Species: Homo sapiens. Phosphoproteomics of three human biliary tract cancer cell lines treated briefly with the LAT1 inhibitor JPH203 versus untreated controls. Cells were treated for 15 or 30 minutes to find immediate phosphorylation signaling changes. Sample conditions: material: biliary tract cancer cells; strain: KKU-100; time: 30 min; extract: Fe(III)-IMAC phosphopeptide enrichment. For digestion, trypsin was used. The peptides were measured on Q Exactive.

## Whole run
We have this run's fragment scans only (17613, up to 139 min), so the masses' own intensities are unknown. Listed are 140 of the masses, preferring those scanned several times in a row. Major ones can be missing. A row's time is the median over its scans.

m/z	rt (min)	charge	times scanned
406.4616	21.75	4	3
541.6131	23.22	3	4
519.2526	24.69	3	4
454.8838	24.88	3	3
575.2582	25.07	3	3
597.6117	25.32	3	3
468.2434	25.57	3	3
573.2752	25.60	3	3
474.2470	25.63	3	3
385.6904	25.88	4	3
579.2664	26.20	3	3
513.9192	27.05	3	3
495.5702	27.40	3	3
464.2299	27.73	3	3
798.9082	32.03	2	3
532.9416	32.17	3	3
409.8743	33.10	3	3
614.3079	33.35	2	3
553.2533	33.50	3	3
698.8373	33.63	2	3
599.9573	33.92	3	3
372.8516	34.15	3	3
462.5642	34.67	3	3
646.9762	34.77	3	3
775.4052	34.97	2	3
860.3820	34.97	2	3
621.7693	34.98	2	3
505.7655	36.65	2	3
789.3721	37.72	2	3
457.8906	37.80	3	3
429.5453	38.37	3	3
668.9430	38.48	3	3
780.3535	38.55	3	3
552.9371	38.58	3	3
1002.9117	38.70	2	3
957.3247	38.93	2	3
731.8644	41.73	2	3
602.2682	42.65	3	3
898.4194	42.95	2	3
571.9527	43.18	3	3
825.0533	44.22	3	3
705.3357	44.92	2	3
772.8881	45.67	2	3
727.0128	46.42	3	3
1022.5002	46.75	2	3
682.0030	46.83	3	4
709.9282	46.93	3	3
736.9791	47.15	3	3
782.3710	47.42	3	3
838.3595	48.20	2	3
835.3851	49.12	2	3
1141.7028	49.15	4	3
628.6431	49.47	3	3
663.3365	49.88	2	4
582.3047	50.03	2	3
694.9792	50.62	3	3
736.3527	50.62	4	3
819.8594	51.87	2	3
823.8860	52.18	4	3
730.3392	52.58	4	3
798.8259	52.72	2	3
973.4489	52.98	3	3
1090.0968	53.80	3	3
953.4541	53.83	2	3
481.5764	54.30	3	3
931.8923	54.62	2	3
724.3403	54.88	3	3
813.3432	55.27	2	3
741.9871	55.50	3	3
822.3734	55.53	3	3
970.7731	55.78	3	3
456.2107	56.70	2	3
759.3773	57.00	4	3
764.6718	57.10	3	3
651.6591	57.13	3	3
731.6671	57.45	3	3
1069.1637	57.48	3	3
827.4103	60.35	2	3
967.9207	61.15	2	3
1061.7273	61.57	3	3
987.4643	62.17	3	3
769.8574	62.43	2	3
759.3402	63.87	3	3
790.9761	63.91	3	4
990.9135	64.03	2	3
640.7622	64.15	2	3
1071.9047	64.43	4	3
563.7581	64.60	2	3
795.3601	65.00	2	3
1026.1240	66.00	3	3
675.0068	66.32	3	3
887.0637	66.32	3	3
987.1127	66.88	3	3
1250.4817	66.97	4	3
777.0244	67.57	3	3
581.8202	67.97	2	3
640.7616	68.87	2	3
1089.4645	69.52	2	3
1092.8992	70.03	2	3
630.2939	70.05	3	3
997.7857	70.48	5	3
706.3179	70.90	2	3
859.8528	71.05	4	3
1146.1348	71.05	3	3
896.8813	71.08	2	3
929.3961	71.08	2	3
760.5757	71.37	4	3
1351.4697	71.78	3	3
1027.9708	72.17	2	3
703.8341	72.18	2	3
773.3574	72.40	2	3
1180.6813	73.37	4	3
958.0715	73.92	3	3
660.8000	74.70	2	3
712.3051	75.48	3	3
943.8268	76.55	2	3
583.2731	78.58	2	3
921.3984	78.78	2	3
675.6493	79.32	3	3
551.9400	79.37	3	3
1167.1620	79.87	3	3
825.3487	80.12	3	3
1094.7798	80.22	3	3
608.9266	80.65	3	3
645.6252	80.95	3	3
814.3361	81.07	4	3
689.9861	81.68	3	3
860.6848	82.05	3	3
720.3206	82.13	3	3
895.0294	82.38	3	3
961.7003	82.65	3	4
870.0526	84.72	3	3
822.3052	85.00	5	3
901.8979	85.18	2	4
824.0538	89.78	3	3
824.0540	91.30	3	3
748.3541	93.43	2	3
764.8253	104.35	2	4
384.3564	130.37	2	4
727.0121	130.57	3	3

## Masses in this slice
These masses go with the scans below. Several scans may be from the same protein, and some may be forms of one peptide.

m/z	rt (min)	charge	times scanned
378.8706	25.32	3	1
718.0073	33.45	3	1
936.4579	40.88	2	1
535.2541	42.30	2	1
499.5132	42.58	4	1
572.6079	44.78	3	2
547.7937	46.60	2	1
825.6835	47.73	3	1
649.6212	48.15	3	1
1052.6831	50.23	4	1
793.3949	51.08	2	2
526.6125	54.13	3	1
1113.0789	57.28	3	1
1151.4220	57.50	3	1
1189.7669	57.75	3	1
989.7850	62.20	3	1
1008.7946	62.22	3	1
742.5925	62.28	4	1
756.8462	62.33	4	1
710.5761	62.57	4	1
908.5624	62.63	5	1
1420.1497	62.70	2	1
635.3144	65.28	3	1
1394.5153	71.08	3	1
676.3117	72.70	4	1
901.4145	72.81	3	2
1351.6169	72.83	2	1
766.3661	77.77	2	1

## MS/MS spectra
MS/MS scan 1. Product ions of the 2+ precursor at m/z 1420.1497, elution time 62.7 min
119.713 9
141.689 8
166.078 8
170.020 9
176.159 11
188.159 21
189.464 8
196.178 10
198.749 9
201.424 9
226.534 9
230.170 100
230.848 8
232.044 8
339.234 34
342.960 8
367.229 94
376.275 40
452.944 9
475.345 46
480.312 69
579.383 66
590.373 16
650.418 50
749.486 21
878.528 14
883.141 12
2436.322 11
Top hit: (tmt)-HLVAVEEDAES(ph)EDEEEEDVK(tmt)
Assignment confidence: 90%
Annotation:
230.170	whole tag
367.229	b1
480.312	b2
579.383	b3
650.418	b4
475.345	y2
376.275	y1
339.234	a1
749.486	b5
590.373	y3
878.528	b6

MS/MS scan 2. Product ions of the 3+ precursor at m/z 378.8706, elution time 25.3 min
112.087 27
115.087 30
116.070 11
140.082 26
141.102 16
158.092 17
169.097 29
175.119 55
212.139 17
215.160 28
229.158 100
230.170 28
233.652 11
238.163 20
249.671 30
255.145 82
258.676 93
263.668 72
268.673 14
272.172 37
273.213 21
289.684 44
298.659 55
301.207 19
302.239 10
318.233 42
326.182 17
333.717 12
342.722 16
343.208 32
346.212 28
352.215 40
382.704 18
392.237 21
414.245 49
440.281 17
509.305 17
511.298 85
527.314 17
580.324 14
Top hit: (tmt)-ARS(ph)PAAPR
Assignment confidence: 99%
Annotation:
229.158	b2++
511.298	y5
255.145	y2-NH3
263.668	b3-H3PO4++
175.119	y1
414.245	y4
272.172	y2
343.208	y3
169.097	int. PA
346.212	precursor-H3PO4+++
230.170	whole tag
112.087	imm R-NH3
273.213	a1
301.207	b1
440.281	b2-NH3
158.092	y1-NH3
326.182	y3-NH3
141.102	int. PA-CO
580.324	y6-H3PO4

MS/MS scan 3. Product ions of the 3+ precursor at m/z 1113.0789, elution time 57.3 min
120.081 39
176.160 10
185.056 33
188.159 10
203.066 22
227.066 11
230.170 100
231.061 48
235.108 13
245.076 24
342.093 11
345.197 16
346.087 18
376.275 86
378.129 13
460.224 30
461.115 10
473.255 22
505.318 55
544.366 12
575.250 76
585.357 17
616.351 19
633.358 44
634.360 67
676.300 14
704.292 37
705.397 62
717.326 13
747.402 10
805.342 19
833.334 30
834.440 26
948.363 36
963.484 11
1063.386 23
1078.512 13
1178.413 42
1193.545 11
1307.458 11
Top hit: (tmt)-DDDEEDDDEDDDDDDFDDEEAEEK(tmt)
Assignment confidence: 99%
Annotation:
230.170	whole tag
376.275	y1
575.250	b3
634.360	y3
705.397	y4
505.318	y2
231.061	int. DD
1178.413	b8
120.081	imm F
704.292	b4
948.363	b6
460.224	b2
833.334	b5
834.440	y5
245.076	int. DE
1063.386	b7
203.066	int. DD-CO
616.351	y3-H2O
805.342	a5
346.087	int. DDD
345.197	b1
676.300	a4
1078.512	y7
378.129	int. DDF
227.066	int. DE-H2O
1307.458	b9
963.484	y6
1193.545	y8
461.115	int. DDDD

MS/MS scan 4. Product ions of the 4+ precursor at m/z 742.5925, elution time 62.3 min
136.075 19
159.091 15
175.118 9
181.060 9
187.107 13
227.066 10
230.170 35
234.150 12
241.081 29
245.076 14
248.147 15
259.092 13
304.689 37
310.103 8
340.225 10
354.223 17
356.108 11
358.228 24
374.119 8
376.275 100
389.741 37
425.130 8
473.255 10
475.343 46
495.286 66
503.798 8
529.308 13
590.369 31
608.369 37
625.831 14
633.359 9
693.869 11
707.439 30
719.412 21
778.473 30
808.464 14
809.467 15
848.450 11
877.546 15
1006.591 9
Compared with scan 1, this peptide measures about 128.06 Da heavier. Shared peaks include that scan's y1, y2 and y3. Moved by the same mass: scan 1's b1 to 495.286 (b2 here), b2 to 608.369 (b3 here), b3 to 707.439 (b4 here), b4 to 778.473 (b5 here), b5 to 877.546 (b6 here).
Top hit: (tmt)-QHLVAVEEDAES(ph)EDEEEEDVK(tmt)
Assignment confidence: 99%
Annotation:
376.275	y1
495.286	b2
475.343	y2
304.689	b3++
389.741	b5++
608.369	b3
230.170	whole tag
590.369	y3
707.439	b4
778.473	b5
241.081	int. EE-H2O
358.228	b1
719.412	y4
354.223	b4++
877.546	b6
248.147	b2++
245.076	int. ED
625.831	b9++
259.092	int. EE
848.450	y5
356.108	int. EED-H2O
227.066	int. ED-H2O
1006.591	b7
374.119	int. EED
503.798	b7++

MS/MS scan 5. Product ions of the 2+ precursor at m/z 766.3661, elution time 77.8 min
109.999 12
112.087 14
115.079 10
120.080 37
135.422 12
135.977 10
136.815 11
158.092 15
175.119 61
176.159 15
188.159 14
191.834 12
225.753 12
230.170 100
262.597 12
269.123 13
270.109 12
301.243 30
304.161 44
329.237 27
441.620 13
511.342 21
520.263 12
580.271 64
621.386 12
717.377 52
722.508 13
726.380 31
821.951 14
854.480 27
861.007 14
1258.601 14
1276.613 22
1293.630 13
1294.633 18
Top hit: (tmt)-VLS(ph)EVDFEER
Assignment confidence: 99%
Annotation:
230.170	whole tag
580.271	y4
175.119	y1
717.377	precursor-H3PO4++
304.161	y2
120.080	imm F
301.243	a1
329.237	b1
854.480	b6-H3PO4
511.342	b3-H3PO4
158.092	y1-NH3
112.087	imm R-NH3

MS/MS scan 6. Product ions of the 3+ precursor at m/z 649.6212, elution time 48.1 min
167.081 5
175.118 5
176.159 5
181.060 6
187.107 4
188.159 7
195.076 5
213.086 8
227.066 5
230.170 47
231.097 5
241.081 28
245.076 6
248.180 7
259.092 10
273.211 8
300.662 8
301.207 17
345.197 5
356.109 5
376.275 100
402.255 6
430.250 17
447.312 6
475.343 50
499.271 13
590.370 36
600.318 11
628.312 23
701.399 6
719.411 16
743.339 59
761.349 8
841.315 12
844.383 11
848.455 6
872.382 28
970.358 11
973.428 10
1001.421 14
Relative to scan 1, the neutral mass is about 892.44 Da lighter. Recurring here: scan 1's y1, y2 and y3.
Top hit: (tmt)-AES(ph)EDEEEEDVK(tmt)
Assignment confidence: 99%
Annotation:
376.275	y1
743.339	b5-H3PO4
475.343	y2
230.170	whole tag
590.370	y3
241.081	int. EE-H2O
872.382	b6-H3PO4
628.312	b4-H3PO4
430.250	b2
301.207	b1
719.411	y4
1001.421	b7-H3PO4
499.271	b3-H3PO4
841.315	b5
970.358	b6
259.092	int. EE
273.211	a1
701.399	y4-H2O
245.076	int. ED
402.255	a2
848.455	y5
227.066	int. ED-H2O
231.097	int. EE-CO

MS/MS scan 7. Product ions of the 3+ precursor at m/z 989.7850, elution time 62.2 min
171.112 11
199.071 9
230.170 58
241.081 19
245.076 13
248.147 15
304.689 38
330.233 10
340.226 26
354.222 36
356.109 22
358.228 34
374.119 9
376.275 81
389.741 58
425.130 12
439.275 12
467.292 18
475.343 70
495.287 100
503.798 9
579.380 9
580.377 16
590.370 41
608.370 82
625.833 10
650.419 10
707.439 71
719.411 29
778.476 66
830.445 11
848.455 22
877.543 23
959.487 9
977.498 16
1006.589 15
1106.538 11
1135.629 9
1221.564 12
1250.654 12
Same neutral mass as scan 4, at another charge and at about the same time. Shared peaks include that scan's b7, b7++, b9++, y1, y2, y3, y4 and y5.
Top hit: (tmt)-QHLVAVEEDAES(ph)EDEEEEDVK(tmt)
Assignment confidence: 99%
Annotation:
495.287	b2
608.370	b3
376.275	y1
707.439	b4
475.343	y2
778.476	b5
230.170	whole tag
389.741	b5++
590.370	y3
304.689	b3++
354.222	b4++
358.228	b1
719.411	y4
877.543	b6
356.109	int. EED-H2O
848.455	y5
467.292	a2
580.377	a3
977.498	y6
248.147	b2++
1006.589	b7
245.076	int. ED
1221.564	y8
439.275	b6++
1250.654	b9
171.112	int. VA
1106.538	y7
830.445	y5-H2O
330.233	a1
625.833	b9++
1135.629	b8
374.119	int. EED
959.487	y6-H2O
503.798	b7++

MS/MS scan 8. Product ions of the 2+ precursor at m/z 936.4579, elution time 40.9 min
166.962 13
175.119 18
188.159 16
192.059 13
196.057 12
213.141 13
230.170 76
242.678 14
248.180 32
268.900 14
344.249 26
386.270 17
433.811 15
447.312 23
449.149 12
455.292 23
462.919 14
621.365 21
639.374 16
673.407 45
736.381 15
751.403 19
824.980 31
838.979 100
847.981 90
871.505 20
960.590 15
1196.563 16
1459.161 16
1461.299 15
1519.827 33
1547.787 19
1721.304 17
Top hit: (tmt)-RS(ph)PSPS(ph)PTPEAK(tmt)
Assignment confidence: 60%
Close rivals: (tmt)-RSPS(ph)PS(ph)PTPEAK(tmt) 30%
These differ only in where the modification sits.
Annotation (first sequence):
230.170	whole tag
673.407	y4
447.312	y2
455.292	b2-H3PO4
871.505	y6
386.270	b1
639.374	b4-H3PO4

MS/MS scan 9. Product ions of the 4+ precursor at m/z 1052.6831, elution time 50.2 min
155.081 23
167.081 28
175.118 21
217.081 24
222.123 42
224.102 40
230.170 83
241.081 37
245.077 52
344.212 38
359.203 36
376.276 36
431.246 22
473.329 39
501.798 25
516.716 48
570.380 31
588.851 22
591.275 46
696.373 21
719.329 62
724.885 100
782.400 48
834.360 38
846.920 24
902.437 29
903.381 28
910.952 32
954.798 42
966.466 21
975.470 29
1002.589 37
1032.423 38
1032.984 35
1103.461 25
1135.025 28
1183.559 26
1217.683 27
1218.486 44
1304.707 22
Top hit: (tmt)-NSC(cam)QDS(ph)EADEETS(ph)PGFDEQEDGSSSQTANK(tmt)PSR
Assignment confidence: 80%
Close rivals: (tmt)-NSC(cam)QDS(ph)EADEET(ph)SPGFDEQEDGSSSQTANK(tmt)PSR 15%
These differ only in where the modification sits.
Annotation (first sequence):
724.885	y12++
230.170	whole tag
719.329	b4
245.077	int. DE
782.400	y13++
591.275	b3
1218.486	b9-H3PO4
344.212	b1
1032.423	b7-H3PO4
834.360	b5
1002.589	y7
359.203	y3
1032.984	y17++
910.952	y15++
975.470	y16++
902.437	y15-NH3++
1135.025	y19++
903.381	b6-H3PO4
1217.683	y9
1183.559	y20++
501.798	y7++
1103.461	b8-H3PO4
846.920	y14++
217.081	int. DE-CO
155.081	int. PG
1304.707	y10
431.246	b2
175.118	y1
696.373	y11++
966.466	y16-H2O++

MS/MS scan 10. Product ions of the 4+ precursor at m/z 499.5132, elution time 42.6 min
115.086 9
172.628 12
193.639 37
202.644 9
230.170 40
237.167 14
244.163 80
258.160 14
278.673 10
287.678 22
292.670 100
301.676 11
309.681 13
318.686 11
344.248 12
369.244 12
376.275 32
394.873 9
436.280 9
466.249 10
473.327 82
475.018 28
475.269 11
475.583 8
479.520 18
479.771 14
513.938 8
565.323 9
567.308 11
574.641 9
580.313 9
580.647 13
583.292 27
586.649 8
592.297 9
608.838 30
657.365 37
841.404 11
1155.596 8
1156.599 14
Top hit: (tmt)-RES(ph)PSEERLEPK(tmt)
Assignment confidence: 99%
Annotation:
292.670	b3-H3PO4++
473.327	y2
230.170	whole tag
657.365	y9++
193.639	b1++
376.275	y1
608.838	y8++
475.018	precursor-H3PO4++++
237.167	y2++
258.160	b2++
475.269	precursor-H3PO4++++ isotope
565.323	y7++
436.280	y5++

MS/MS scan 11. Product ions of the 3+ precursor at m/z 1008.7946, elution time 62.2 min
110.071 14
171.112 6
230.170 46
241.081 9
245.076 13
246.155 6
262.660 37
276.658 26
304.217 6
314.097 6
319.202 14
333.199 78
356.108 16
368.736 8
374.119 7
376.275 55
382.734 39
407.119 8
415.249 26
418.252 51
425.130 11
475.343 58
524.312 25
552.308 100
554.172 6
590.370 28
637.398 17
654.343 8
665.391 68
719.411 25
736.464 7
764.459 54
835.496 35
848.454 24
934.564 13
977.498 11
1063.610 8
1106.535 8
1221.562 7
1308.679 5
Against scan 4, this peptide measures about 57.02 Da heavier. Recurring here: that scan's y1, y2, y3, y4 and y5. Moved by the same mass, divided by the ion's charge: that scan's b1 to 415.249 (b2 here), b2 to 552.308 (b3 here), b2++ to 276.658 (b3++ here), b3 to 665.391 (b4 here), b3++ to 333.199 (b4++ here).
Top hit: (tmt)-GQHLVAVEEDAES(ph)EDEEEEDVK(tmt)
Assignment confidence: 99%
Annotation:
552.308	b3
333.199	b4++
665.391	b4
475.343	y2
376.275	y1
764.459	b5
418.252	b6++
230.170	whole tag
382.734	b5++
835.496	b6
590.370	y3
415.249	b2
276.658	b3++
524.312	a3
719.411	y4
848.454	y5
637.398	a4
356.108	int. EED-H2O
110.071	imm H
934.564	b7
245.076	int. ED
977.498	y6
1063.610	b8
1106.535	y7
654.343	b10++
1221.562	y8
736.464	a5
374.119	int. EED
171.112	int. VA

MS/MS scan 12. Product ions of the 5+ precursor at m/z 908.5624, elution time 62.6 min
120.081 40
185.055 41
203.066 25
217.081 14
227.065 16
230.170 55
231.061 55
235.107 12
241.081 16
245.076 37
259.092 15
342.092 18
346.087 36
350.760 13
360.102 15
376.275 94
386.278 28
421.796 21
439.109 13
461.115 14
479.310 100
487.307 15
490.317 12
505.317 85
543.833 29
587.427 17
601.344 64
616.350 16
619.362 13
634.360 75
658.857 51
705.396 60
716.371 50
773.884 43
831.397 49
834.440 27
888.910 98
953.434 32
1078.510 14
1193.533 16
Relative to scan 3, the neutral mass is about 1201.56 Da heavier. Shared peaks include scan 3's y1, y2, y3, y4, y5, y7 and y8.
Top hit: (tmt)-K(tmt)LAADEDDDDDDEEDDDEDDDDDDFDDEEAEEK(tmt)
Assignment confidence: 99%
Annotation:
479.310	b5++
888.910	b12++
376.275	y1
505.317	y2
634.360	y3
601.344	b7++
705.396	y4
230.170	whole tag
231.061	int. DD
658.857	b8++
716.371	b9++
831.397	b11++
773.884	b10++
120.081	imm F
245.076	int. DE
346.087	int. DDD
953.434	b13++
543.833	b6++
386.278	b3++
834.440	y5
203.066	int. DD-CO
421.796	b4++
342.092	int. DED-H2O
587.427	b1
227.065	int. DE-H2O
241.081	int. EE-H2O
1193.533	y8
616.350	y3-H2O
360.102	int. DED
259.092	int. EE
487.307	y2-H2O
461.115	int. DDDD
1078.510	y7
217.081	int. DE-CO
350.760	b2++

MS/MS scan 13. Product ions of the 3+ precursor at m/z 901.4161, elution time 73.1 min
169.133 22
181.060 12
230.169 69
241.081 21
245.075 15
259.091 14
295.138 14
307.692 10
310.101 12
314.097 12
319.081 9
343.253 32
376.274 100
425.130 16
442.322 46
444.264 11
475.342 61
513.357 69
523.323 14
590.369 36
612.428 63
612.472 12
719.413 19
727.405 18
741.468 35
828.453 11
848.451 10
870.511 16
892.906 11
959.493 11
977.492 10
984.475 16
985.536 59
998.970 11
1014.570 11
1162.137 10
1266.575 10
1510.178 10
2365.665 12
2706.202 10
Against scan 1, the neutral mass is about 137.06 Da lighter. Recurring here: that scan's y1, y2 and y3. Moved by the same mass: scan 1's b2 to 343.253 (b1 here), b3 to 442.322 (b2 here), b4 to 513.357 (b3 here), b5 to 612.428 (b4 here), b6 to 741.468 (b5 here).
Top hit: (tmt)-LVAVEEDAES(ph)EDEEEEDVK(tmt)
Assignment confidence: 99%
Annotation:
376.274	y1
513.357	b3
230.169	whole tag
612.428	b4
475.342	y2
985.536	b7
442.322	b2
590.369	y3
741.468	b5
343.253	b1
241.081	int. EE-H2O
719.413	y4
870.511	b6
245.075	int. ED
259.091	int. EE
959.493	y6-H2O
977.492	y6
848.451	y5

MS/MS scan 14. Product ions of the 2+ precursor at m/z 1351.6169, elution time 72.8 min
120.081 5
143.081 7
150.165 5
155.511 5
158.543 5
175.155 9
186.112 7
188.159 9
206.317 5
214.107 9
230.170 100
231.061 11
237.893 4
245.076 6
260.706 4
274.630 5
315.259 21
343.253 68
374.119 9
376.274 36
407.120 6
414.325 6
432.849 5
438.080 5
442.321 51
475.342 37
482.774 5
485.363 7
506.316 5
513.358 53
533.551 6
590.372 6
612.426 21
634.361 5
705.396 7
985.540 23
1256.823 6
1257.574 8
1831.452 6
The same neutral mass as scan 13, at another charge and at about the same time. Recurring here: scan 13's b1, b2, b3, b4, b7, y1, y2 and y3.
Top hit: (tmt)-LVAVEEDAES(ph)EDEEEEDVK(tmt)
Assignment confidence: 90%
Annotation:
230.170	whole tag
343.253	b1
513.358	b3
442.321	b2
475.342	y2
376.274	y1
985.540	b7
612.426	b4
315.259	a1
374.119	int. EED
485.363	a3
245.076	int. ED
414.325	a2
590.372	y3

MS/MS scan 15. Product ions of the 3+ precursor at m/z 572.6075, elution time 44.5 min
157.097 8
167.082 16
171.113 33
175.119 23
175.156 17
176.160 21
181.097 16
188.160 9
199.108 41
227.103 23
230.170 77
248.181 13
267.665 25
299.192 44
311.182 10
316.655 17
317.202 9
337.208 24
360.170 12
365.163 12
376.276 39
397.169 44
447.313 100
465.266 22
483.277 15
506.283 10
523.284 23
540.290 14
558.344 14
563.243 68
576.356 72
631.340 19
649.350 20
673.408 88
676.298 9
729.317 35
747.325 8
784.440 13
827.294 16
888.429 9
Top hit: (tmt)-S(ph)PSPS(ph)PTPEAK(tmt)
Assignment confidence: 50%
Close rivals: (tmt)-S(ph)PS(ph)PSPTPEAK(tmt) 40%
These differ only in where the modification sits.
Annotation (first sequence):
447.313	y2
673.408	y4
230.170	whole tag
576.356	y3
563.243	b3-H2O
397.169	b1
199.108	int. PT
376.276	y1
171.113	int. PT-CO
337.208	y4++
227.103	int. PE
181.097	int. PT-H2O
827.294	b5-H2O
483.277	b3-H3PO4
558.344	y3-H2O
747.325	b5-H3PO4

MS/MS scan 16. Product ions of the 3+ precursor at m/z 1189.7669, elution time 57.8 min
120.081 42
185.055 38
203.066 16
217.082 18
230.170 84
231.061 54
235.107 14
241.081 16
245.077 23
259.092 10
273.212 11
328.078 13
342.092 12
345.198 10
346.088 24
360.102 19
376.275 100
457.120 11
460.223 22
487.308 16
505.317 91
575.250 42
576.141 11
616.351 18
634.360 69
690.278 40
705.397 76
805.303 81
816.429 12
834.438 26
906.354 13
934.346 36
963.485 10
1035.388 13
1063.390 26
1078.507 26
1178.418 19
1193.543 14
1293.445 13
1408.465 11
Against scan 3, this peptide measures about 230.06 Da heavier. The peaks in common include that scan's y1, y2, y3, y4, y5, y6, y7 and y8. Shifted by that mass: scan 3's b4 to 934.346 (b6 here), b5 to 1063.390 (b7 here), b6 to 1178.418 (b8 here), b7 to 1293.445 (b9 here), b8 to 1408.465 (b10 here).
Top hit: (tmt)-DDDDDEEDDDEDDDDDDFDDEEAEEK(tmt)
Assignment confidence: 99%
Annotation:
376.275	y1
505.317	y2
230.170	whole tag
805.303	b5
705.397	y4
634.360	y3
231.061	int. DD
120.081	imm F
575.250	b3
690.278	b4
934.346	b6
834.438	y5
1078.507	y7
1063.390	b7
346.088	int. DDD
245.077	int. DE
460.223	b2
1178.418	b8
360.102	int. DDE
217.082	int. DE-CO
616.351	y3-H2O
241.081	int. EE-H2O
487.308	y2-H2O
203.066	int. DD-CO
1193.543	y8
906.354	a6
1293.445	b9
1035.388	a7
816.429	y5-H2O
342.092	int. DDE-H2O
1408.465	b10
963.485	y6
345.198	b1
259.092	int. EE

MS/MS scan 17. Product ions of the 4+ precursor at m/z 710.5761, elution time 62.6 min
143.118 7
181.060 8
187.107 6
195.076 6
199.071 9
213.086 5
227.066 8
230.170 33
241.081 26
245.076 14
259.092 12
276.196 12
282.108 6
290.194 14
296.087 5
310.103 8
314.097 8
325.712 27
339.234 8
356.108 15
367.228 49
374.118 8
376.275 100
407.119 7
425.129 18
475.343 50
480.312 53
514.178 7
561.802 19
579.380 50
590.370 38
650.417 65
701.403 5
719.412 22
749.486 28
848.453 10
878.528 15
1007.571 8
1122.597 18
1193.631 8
The same neutral mass as scan 1, at another charge and at about the same time. The peaks in common include that scan's b2, b3, b4, b5, b6, y1, y2 and y3.
Top hit: (tmt)-HLVAVEEDAES(ph)EDEEEEDVK(tmt)
Assignment confidence: 99%
Annotation:
376.275	y1
650.417	b4
480.312	b2
579.380	b3
475.343	y2
367.228	b1
590.370	y3
230.170	whole tag
749.486	b5
325.712	b4++
241.081	int. EE-H2O
719.412	y4
561.802	b8++
1122.597	b8
878.528	b6
356.108	int. EED-H2O
290.194	b3++
245.076	int. ED
259.092	int. EE
848.453	y5
227.066	int. ED-H2O
1007.571	b7
339.234	a1
374.118	int. EED
1193.631	b9
701.403	y4-H2O

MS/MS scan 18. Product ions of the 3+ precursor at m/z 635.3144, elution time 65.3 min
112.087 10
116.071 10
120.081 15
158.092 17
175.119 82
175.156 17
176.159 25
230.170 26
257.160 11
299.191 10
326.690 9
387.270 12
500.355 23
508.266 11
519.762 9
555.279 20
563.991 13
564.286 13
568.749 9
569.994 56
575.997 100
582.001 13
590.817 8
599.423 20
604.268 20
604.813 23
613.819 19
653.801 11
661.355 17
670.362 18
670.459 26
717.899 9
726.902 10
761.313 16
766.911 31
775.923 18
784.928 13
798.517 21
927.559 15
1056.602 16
Top hit: (tmt)-S(ph)QS(ph)REEQAVLLVR
Assignment confidence: 99%
Annotation:
175.119	y1
670.459	y6
230.170	whole tag
500.355	y4
798.517	y7
599.423	y5
604.268	b8-H3PO4++
158.092	y1-NH3
1056.602	y9
927.559	y8
387.270	y3
257.160	y2-NH3
653.801	b9-H3PO4++
112.087	imm R-NH3
568.749	b7-H3PO4++

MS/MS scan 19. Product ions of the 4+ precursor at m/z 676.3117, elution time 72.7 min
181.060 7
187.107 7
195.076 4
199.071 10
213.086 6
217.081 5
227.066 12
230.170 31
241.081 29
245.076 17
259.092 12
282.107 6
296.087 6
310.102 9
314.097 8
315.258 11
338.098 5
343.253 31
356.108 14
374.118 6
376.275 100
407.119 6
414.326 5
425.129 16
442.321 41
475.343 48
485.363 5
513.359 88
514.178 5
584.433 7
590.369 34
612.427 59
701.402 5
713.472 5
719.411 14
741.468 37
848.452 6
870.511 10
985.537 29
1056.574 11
The same neutral mass as scan 14, at another charge and at about the same time. Shared peaks include scan 14's b1, b2, b3, b4, b7, y1, y2 and y3.
Top hit: (tmt)-LVAVEEDAES(ph)EDEEEEDVK(tmt)
Assignment confidence: 99%
Annotation:
376.275	y1
513.359	b3
612.427	b4
475.343	y2
442.321	b2
741.468	b5
590.369	y3
230.170	whole tag
343.253	b1
985.537	b7
241.081	int. EE-H2O
245.076	int. ED
356.108	int. EED-H2O
719.411	y4
227.066	int. ED-H2O
259.092	int. EE
315.258	a1
1056.574	b8
870.511	b6
584.433	a4
374.118	int. EED
848.452	y5
414.326	a2
217.081	int. ED-CO
485.363	a3
701.402	y4-H2O
713.472	a5

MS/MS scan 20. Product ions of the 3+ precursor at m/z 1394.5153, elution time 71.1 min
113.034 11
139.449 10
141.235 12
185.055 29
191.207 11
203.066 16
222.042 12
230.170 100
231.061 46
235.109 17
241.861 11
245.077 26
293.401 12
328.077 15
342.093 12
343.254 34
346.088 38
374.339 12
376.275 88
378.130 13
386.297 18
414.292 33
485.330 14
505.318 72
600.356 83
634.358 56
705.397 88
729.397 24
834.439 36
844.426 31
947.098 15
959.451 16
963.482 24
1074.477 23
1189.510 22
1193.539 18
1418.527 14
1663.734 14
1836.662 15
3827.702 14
Against scan 12, this peptide measures about 357.25 Da lighter. The peaks in common include scan 12's y1, y2, y3, y4, y5 and y8.
Top hit: (tmt)-LAADEDDDDDDEEDDDEDDDDDDFDDEEAEEK(tmt)
Assignment confidence: 99%
Annotation:
230.170	whole tag
705.397	y4
376.275	y1
600.356	b4
505.318	y2
634.358	y3
231.061	int. DD
346.088	int. DDD
834.439	y5
343.254	b1
414.292	b2
844.426	b6
245.077	int. DE
729.397	b5
963.482	y6
1074.477	b8
1189.510	b9
386.297	a2
1193.539	y8
203.066	int. DD-CO
959.451	b7
485.330	b3
378.130	int. DDF

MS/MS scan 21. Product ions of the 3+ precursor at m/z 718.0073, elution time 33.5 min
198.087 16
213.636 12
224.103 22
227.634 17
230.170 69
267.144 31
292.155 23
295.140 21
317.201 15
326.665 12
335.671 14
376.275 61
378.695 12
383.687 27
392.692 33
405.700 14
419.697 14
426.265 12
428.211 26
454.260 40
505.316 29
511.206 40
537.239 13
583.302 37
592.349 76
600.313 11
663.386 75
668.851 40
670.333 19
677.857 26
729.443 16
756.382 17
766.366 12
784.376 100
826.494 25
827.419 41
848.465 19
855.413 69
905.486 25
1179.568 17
Top hit: (tmt)-SHESNAPGS(ph)AGGQASEK(tmt)
Assignment confidence: 99%
Annotation:
784.376	b5
592.349	y3
663.386	y4
855.413	b6
230.170	whole tag
376.275	y1
827.419	a6
454.260	b2
583.302	b3
392.692	b5++
505.316	y2
383.687	b5-H2O++
428.211	b6++
905.486	y7
292.155	b3++
848.465	y6
670.333	b4
756.382	a5
227.634	b2++
317.201	b1
419.697	b6-NH3++
335.671	b4++
426.265	a2
766.366	b5-H2O
326.665	b4-H2O++
600.313	y11-H3PO4++

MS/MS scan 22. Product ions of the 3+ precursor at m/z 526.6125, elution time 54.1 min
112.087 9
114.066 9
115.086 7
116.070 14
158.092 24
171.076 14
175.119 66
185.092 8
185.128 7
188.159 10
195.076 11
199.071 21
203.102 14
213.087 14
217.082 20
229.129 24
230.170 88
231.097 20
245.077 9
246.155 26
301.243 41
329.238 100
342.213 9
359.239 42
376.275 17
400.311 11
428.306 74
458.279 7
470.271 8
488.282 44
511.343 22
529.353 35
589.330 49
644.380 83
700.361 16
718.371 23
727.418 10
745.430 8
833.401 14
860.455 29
Top hit: (tmt)-VVTDTDETELAR
Assignment confidence: 99%
Annotation:
329.238	b1
230.170	whole tag
644.380	b4
428.306	b2
175.119	y1
589.330	y5
488.282	y4
359.239	y3
301.243	a1
529.353	b3
860.455	b6
246.155	y2
158.092	y1-NH3
229.129	y2-NH3
718.371	y6
511.343	b3-H2O
199.071	int. TD-H2O
231.097	int. ET
217.082	int. TD
700.361	y6-H2O
213.087	int. ET-H2O
203.102	int. ET-CO
833.401	y7
400.311	a2
727.418	b5-H2O
342.213	y3-NH3
245.077	int. DE
112.087	imm R-NH3
470.271	y4-H2O
745.430	b5
185.128	int. LA

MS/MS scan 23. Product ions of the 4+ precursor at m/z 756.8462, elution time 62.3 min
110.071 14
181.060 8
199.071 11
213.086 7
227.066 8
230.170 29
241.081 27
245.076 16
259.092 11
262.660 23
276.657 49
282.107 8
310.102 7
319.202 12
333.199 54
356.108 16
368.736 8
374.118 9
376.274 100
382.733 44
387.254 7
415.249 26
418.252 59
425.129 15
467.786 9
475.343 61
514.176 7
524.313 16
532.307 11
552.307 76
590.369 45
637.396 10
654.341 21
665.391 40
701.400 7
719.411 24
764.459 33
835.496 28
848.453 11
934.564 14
Same neutral mass as scan 11, in a different charge state and at about the same time. Shared peaks include scan 11's b6++, b7, b10++, y1, y2, y3, y4 and y5.
Top hit: (tmt)-GQHLVAVEEDAES(ph)EDEEEEDVK(tmt)
Assignment confidence: 99%
Annotation:
376.274	y1
552.307	b3
475.343	y2
418.252	b6++
333.199	b4++
276.657	b3++
590.369	y3
382.733	b5++
665.391	b4
764.459	b5
230.170	whole tag
835.496	b6
241.081	int. EE-H2O
415.249	b2
719.411	y4
654.341	b10++
245.076	int. ED
524.313	a3
356.108	int. EED-H2O
934.564	b7
110.071	imm H
848.453	y5
532.307	b8++
259.092	int. EE
637.396	a4
374.118	int. EED
467.786	b7++
227.066	int. ED-H2O
387.254	a2
701.400	y4-H2O

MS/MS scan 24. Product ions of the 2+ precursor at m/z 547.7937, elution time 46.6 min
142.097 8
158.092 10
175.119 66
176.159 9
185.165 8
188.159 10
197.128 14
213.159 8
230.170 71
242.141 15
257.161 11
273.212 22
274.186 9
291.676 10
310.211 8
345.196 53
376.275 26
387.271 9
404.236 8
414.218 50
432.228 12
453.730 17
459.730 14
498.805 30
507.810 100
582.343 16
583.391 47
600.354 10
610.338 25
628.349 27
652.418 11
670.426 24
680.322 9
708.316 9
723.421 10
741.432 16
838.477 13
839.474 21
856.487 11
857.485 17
Top hit: (tmt)-DS(ph)PVIVR
Assignment confidence: 99%
Annotation:
230.170	whole tag
175.119	y1
345.196	b1
414.218	b2-H3PO4
583.391	y5
498.805	precursor-H3PO4++
610.338	b4-H3PO4
652.418	y6-H3PO4
257.161	y2-NH3
158.092	y1-NH3
723.421	b5-H3PO4
387.271	y3
680.322	a4
708.316	b4
274.186	y2
310.211	int. PVI

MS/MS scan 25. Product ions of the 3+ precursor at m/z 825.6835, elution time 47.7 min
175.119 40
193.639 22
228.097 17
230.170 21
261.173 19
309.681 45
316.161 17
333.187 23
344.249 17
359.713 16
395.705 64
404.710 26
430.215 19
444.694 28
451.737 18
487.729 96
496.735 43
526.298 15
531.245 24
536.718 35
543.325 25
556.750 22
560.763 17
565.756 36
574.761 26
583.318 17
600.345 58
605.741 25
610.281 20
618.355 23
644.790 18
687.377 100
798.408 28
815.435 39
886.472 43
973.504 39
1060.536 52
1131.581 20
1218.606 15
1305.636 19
Top hit: (tmt)-RYS(ph)GDS(ph)DSSASSAQSGPLGTR
Assignment confidence: 90%
Close rivals: (tmt)-RYS(ph)GDSDS(ph)SASSAQSGPLGTR 5%
These differ only in where the modification sits.
Annotation (first sequence):
687.377	y7
395.705	b5-H3PO4++
600.345	y6
1060.536	y11
309.681	b3-H3PO4++
886.472	y9
175.119	y1
973.504	y10
815.435	y8
536.718	b7-H3PO4++
798.408	y8-NH3
444.694	b5++
543.325	y5
618.355	b3-H3PO4
333.187	y3
193.639	b1++
230.170	whole tag
1131.581	y12
1305.636	y14
316.161	y3-NH3
583.318	y6-NH3
1218.606	y13
526.298	y5-NH3

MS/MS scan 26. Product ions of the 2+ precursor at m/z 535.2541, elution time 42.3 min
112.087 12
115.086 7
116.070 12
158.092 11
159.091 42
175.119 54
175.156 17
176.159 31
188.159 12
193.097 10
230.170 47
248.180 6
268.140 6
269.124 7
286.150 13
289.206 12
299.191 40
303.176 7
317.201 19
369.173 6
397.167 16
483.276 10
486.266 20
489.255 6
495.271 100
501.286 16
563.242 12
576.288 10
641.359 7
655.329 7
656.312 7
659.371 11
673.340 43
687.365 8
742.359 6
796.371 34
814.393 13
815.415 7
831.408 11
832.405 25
Top hit: (tmt)-S(ph)PSWAGR
Assignment confidence: 99%
Annotation:
175.119	y1
230.170	whole tag
673.340	y6
159.091	imm W
486.266	precursor-H3PO4++
397.167	b1
286.150	y3-NH3
112.087	imm R-NH3
563.242	b3-H2O
158.092	y1-NH3
483.276	b3-H3PO4
576.288	y5
656.312	y6-NH3
303.176	y3
655.329	y6-H2O
489.255	y4
369.173	a1

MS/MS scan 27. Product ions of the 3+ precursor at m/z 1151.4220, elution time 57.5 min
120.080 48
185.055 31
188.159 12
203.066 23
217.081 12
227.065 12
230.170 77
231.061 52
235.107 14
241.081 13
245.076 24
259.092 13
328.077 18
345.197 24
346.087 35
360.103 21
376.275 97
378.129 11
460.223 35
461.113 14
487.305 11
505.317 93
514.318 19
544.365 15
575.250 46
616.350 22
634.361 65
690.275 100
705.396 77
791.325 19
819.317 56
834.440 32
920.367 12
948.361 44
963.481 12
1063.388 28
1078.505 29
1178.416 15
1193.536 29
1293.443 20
Against scan 3, the neutral mass is about 115.03 Da heavier. Recurring here: that scan's y1, y2, y3, y4, y5, y6, y7 and y8. Shifted by that mass: scan 3's b4 to 819.317 (b5 here), b5 to 948.361 (b6 here), b6 to 1063.388 (b7 here), b7 to 1178.416 (b8 here), b8 to 1293.443 (b9 here).
Top hit: (tmt)-DDDDEEDDDEDDDDDDFDDEEAEEK(tmt)
Assignment confidence: 99%
Annotation:
690.275	b4
376.275	y1
505.317	y2
705.396	y4
230.170	whole tag
634.361	y3
819.317	b5
231.061	int. DD
120.080	imm F
575.250	b3
948.361	b6
346.087	int. DDD
460.223	b2
834.440	y5
1193.536	y8
1078.505	y7
1063.388	b7
345.197	b1
245.076	int. DE
203.066	int. DD-CO
616.350	y3-H2O
360.103	int. DDE
1293.443	b9
791.325	a5
1178.416	b8
461.113	int. DDDD
241.081	int. EE-H2O
259.092	int. EE
920.367	a6
963.481	y6
227.065	int. DE-H2O
217.081	int. DE-CO
487.305	y2-H2O
378.129	int. DDF

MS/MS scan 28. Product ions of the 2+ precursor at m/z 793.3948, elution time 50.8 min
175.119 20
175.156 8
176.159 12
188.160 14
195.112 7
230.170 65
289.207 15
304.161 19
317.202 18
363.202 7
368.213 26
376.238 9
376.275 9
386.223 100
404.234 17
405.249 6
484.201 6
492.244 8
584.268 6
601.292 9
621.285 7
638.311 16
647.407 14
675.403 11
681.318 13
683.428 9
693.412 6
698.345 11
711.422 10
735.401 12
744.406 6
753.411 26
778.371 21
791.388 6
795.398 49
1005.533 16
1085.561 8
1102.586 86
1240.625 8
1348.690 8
Top hit: (tmt)-SS(ph)PPLPPPAEER
Assignment confidence: 99%
Annotation:
386.223	b2-H3PO4
1102.586	y10
230.170	whole tag
795.398	y7
778.371	y7-NH3
175.119	y1
304.161	y2
317.202	b1
1005.533	y9
289.207	a1
681.318	y6-NH3
698.345	y6
601.292	y5
1085.561	y10-NH3
492.244	int. PPPAE
363.202	int. PPPA
621.285	int. PPPAEE
195.112	int. PP
405.249	int. PPLP
791.388	b5
693.412	b5-H3PO4
484.201	b2
744.406	precursor-H3PO4++
584.268	y5-NH3

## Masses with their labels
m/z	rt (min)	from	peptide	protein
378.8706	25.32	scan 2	(tmt)-ARS(ph)PAAPR	GAS2L1
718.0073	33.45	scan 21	(tmt)-SHESNAPGS(ph)AGGQASEK(tmt)	MIDEAS
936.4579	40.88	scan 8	(tmt)-RS(ph)PSPS(ph)PTPEAK(tmt) (site uncertain)	SMARCC2
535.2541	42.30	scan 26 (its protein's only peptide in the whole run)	(tmt)-S(ph)PSWAGR	ITPKB (rests on one peptide)
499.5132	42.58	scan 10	(tmt)-RES(ph)PSEERLEPK(tmt)	MIDEAS
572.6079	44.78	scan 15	(tmt)-S(ph)PSPS(ph)PTPEAK(tmt) (site uncertain)	SMARCC2
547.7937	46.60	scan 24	(tmt)-DS(ph)PVIVR	CIC
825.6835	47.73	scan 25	(tmt)-RYS(ph)GDS(ph)DSSASSAQSGPLGTR (site uncertain)	GAS2L1
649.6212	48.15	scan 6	(tmt)-AES(ph)EDEEEEDVK(tmt)	NPM1
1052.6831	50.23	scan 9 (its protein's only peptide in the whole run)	(tmt)-NSC(cam)QDS(ph)EADEETS(ph)PGFDEQEDGSSSQTANK(tmt)PSR (site uncertain)	PARG (rests on one peptide)
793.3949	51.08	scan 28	(tmt)-SS(ph)PPLPPPAEER	CIC
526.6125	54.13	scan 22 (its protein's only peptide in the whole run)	(tmt)-VVTDTDETELAR	EIF2S1 (rests on one peptide)
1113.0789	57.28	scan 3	(tmt)-DDDEEDDDEDDDDDDFDDEEAEEK(tmt)	NPM1
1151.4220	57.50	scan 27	(tmt)-DDDDEEDDDEDDDDDDFDDEEAEEK(tmt)	NPM1
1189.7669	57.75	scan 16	(tmt)-DDDDDEEDDDEDDDDDDFDDEEAEEK(tmt)	NPM1
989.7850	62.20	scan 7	(tmt)-QHLVAVEEDAES(ph)EDEEEEDVK(tmt)	NPM1
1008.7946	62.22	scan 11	(tmt)-GQHLVAVEEDAES(ph)EDEEEEDVK(tmt)	NPM1
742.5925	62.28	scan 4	(tmt)-QHLVAVEEDAES(ph)EDEEEEDVK(tmt)	NPM1
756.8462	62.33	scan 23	(tmt)-GQHLVAVEEDAES(ph)EDEEEEDVK(tmt)	NPM1
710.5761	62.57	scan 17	(tmt)-HLVAVEEDAES(ph)EDEEEEDVK(tmt)	NPM1
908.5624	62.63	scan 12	(tmt)-K(tmt)LAADEDDDDDDEEDDDEDDDDDDFDDEEAEEK(tmt)	NPM1
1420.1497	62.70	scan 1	(tmt)-HLVAVEEDAES(ph)EDEEEEDVK(tmt)	NPM1
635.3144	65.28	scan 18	(tmt)-S(ph)QS(ph)REEQAVLLVR	GAS2L1
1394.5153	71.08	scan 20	(tmt)-LAADEDDDDDDEEDDDEDDDDDDFDDEEAEEK(tmt)	NPM1
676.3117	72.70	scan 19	(tmt)-LVAVEEDAES(ph)EDEEEEDVK(tmt)	NPM1
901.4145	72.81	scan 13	(tmt)-LVAVEEDAES(ph)EDEEEEDVK(tmt)	NPM1
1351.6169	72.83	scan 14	(tmt)-LVAVEEDAES(ph)EDEEEEDVK(tmt)	NPM1
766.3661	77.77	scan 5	(tmt)-VLS(ph)EVDFEER	CIC

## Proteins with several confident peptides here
- Scans 1, 3, 4, 6, 7, 11, 12, 13, 14, 16, 17, 19, 20, 23 and 27: 10 peptides of Nucleophosmin (NPM1, P06748). These scans cover residues 113-134 and 157-189 of its 294 residues.
- Scans 2, 18 and 25: 3 peptides of GAS2-like protein 1 (GAS2L1, Q99501). These scans cover residues 350-370, 436-448 and 477-484 of its 681 residues.
- Scans 5, 24 and 28: 3 peptides of Protein capicua homolog (CIC, Q96RK0). These scans cover residues 808-814, 2154-2165 and 2258-2267 of its 2517 residues.
- Scans 8 and 15: 2 peptides of SWI/SNF complex subunit SMARCC2 (SMARCC2, Q8TAQ2). These scans cover residues 301-312 of its 1214 residues.
- Scans 10 and 21: 2 peptides of Mitotic deacetylase-associated SANT domain protein (MIDEAS, Q6PJG2). These scans cover residues 921-932 and 988-1004 of its 1045 residues.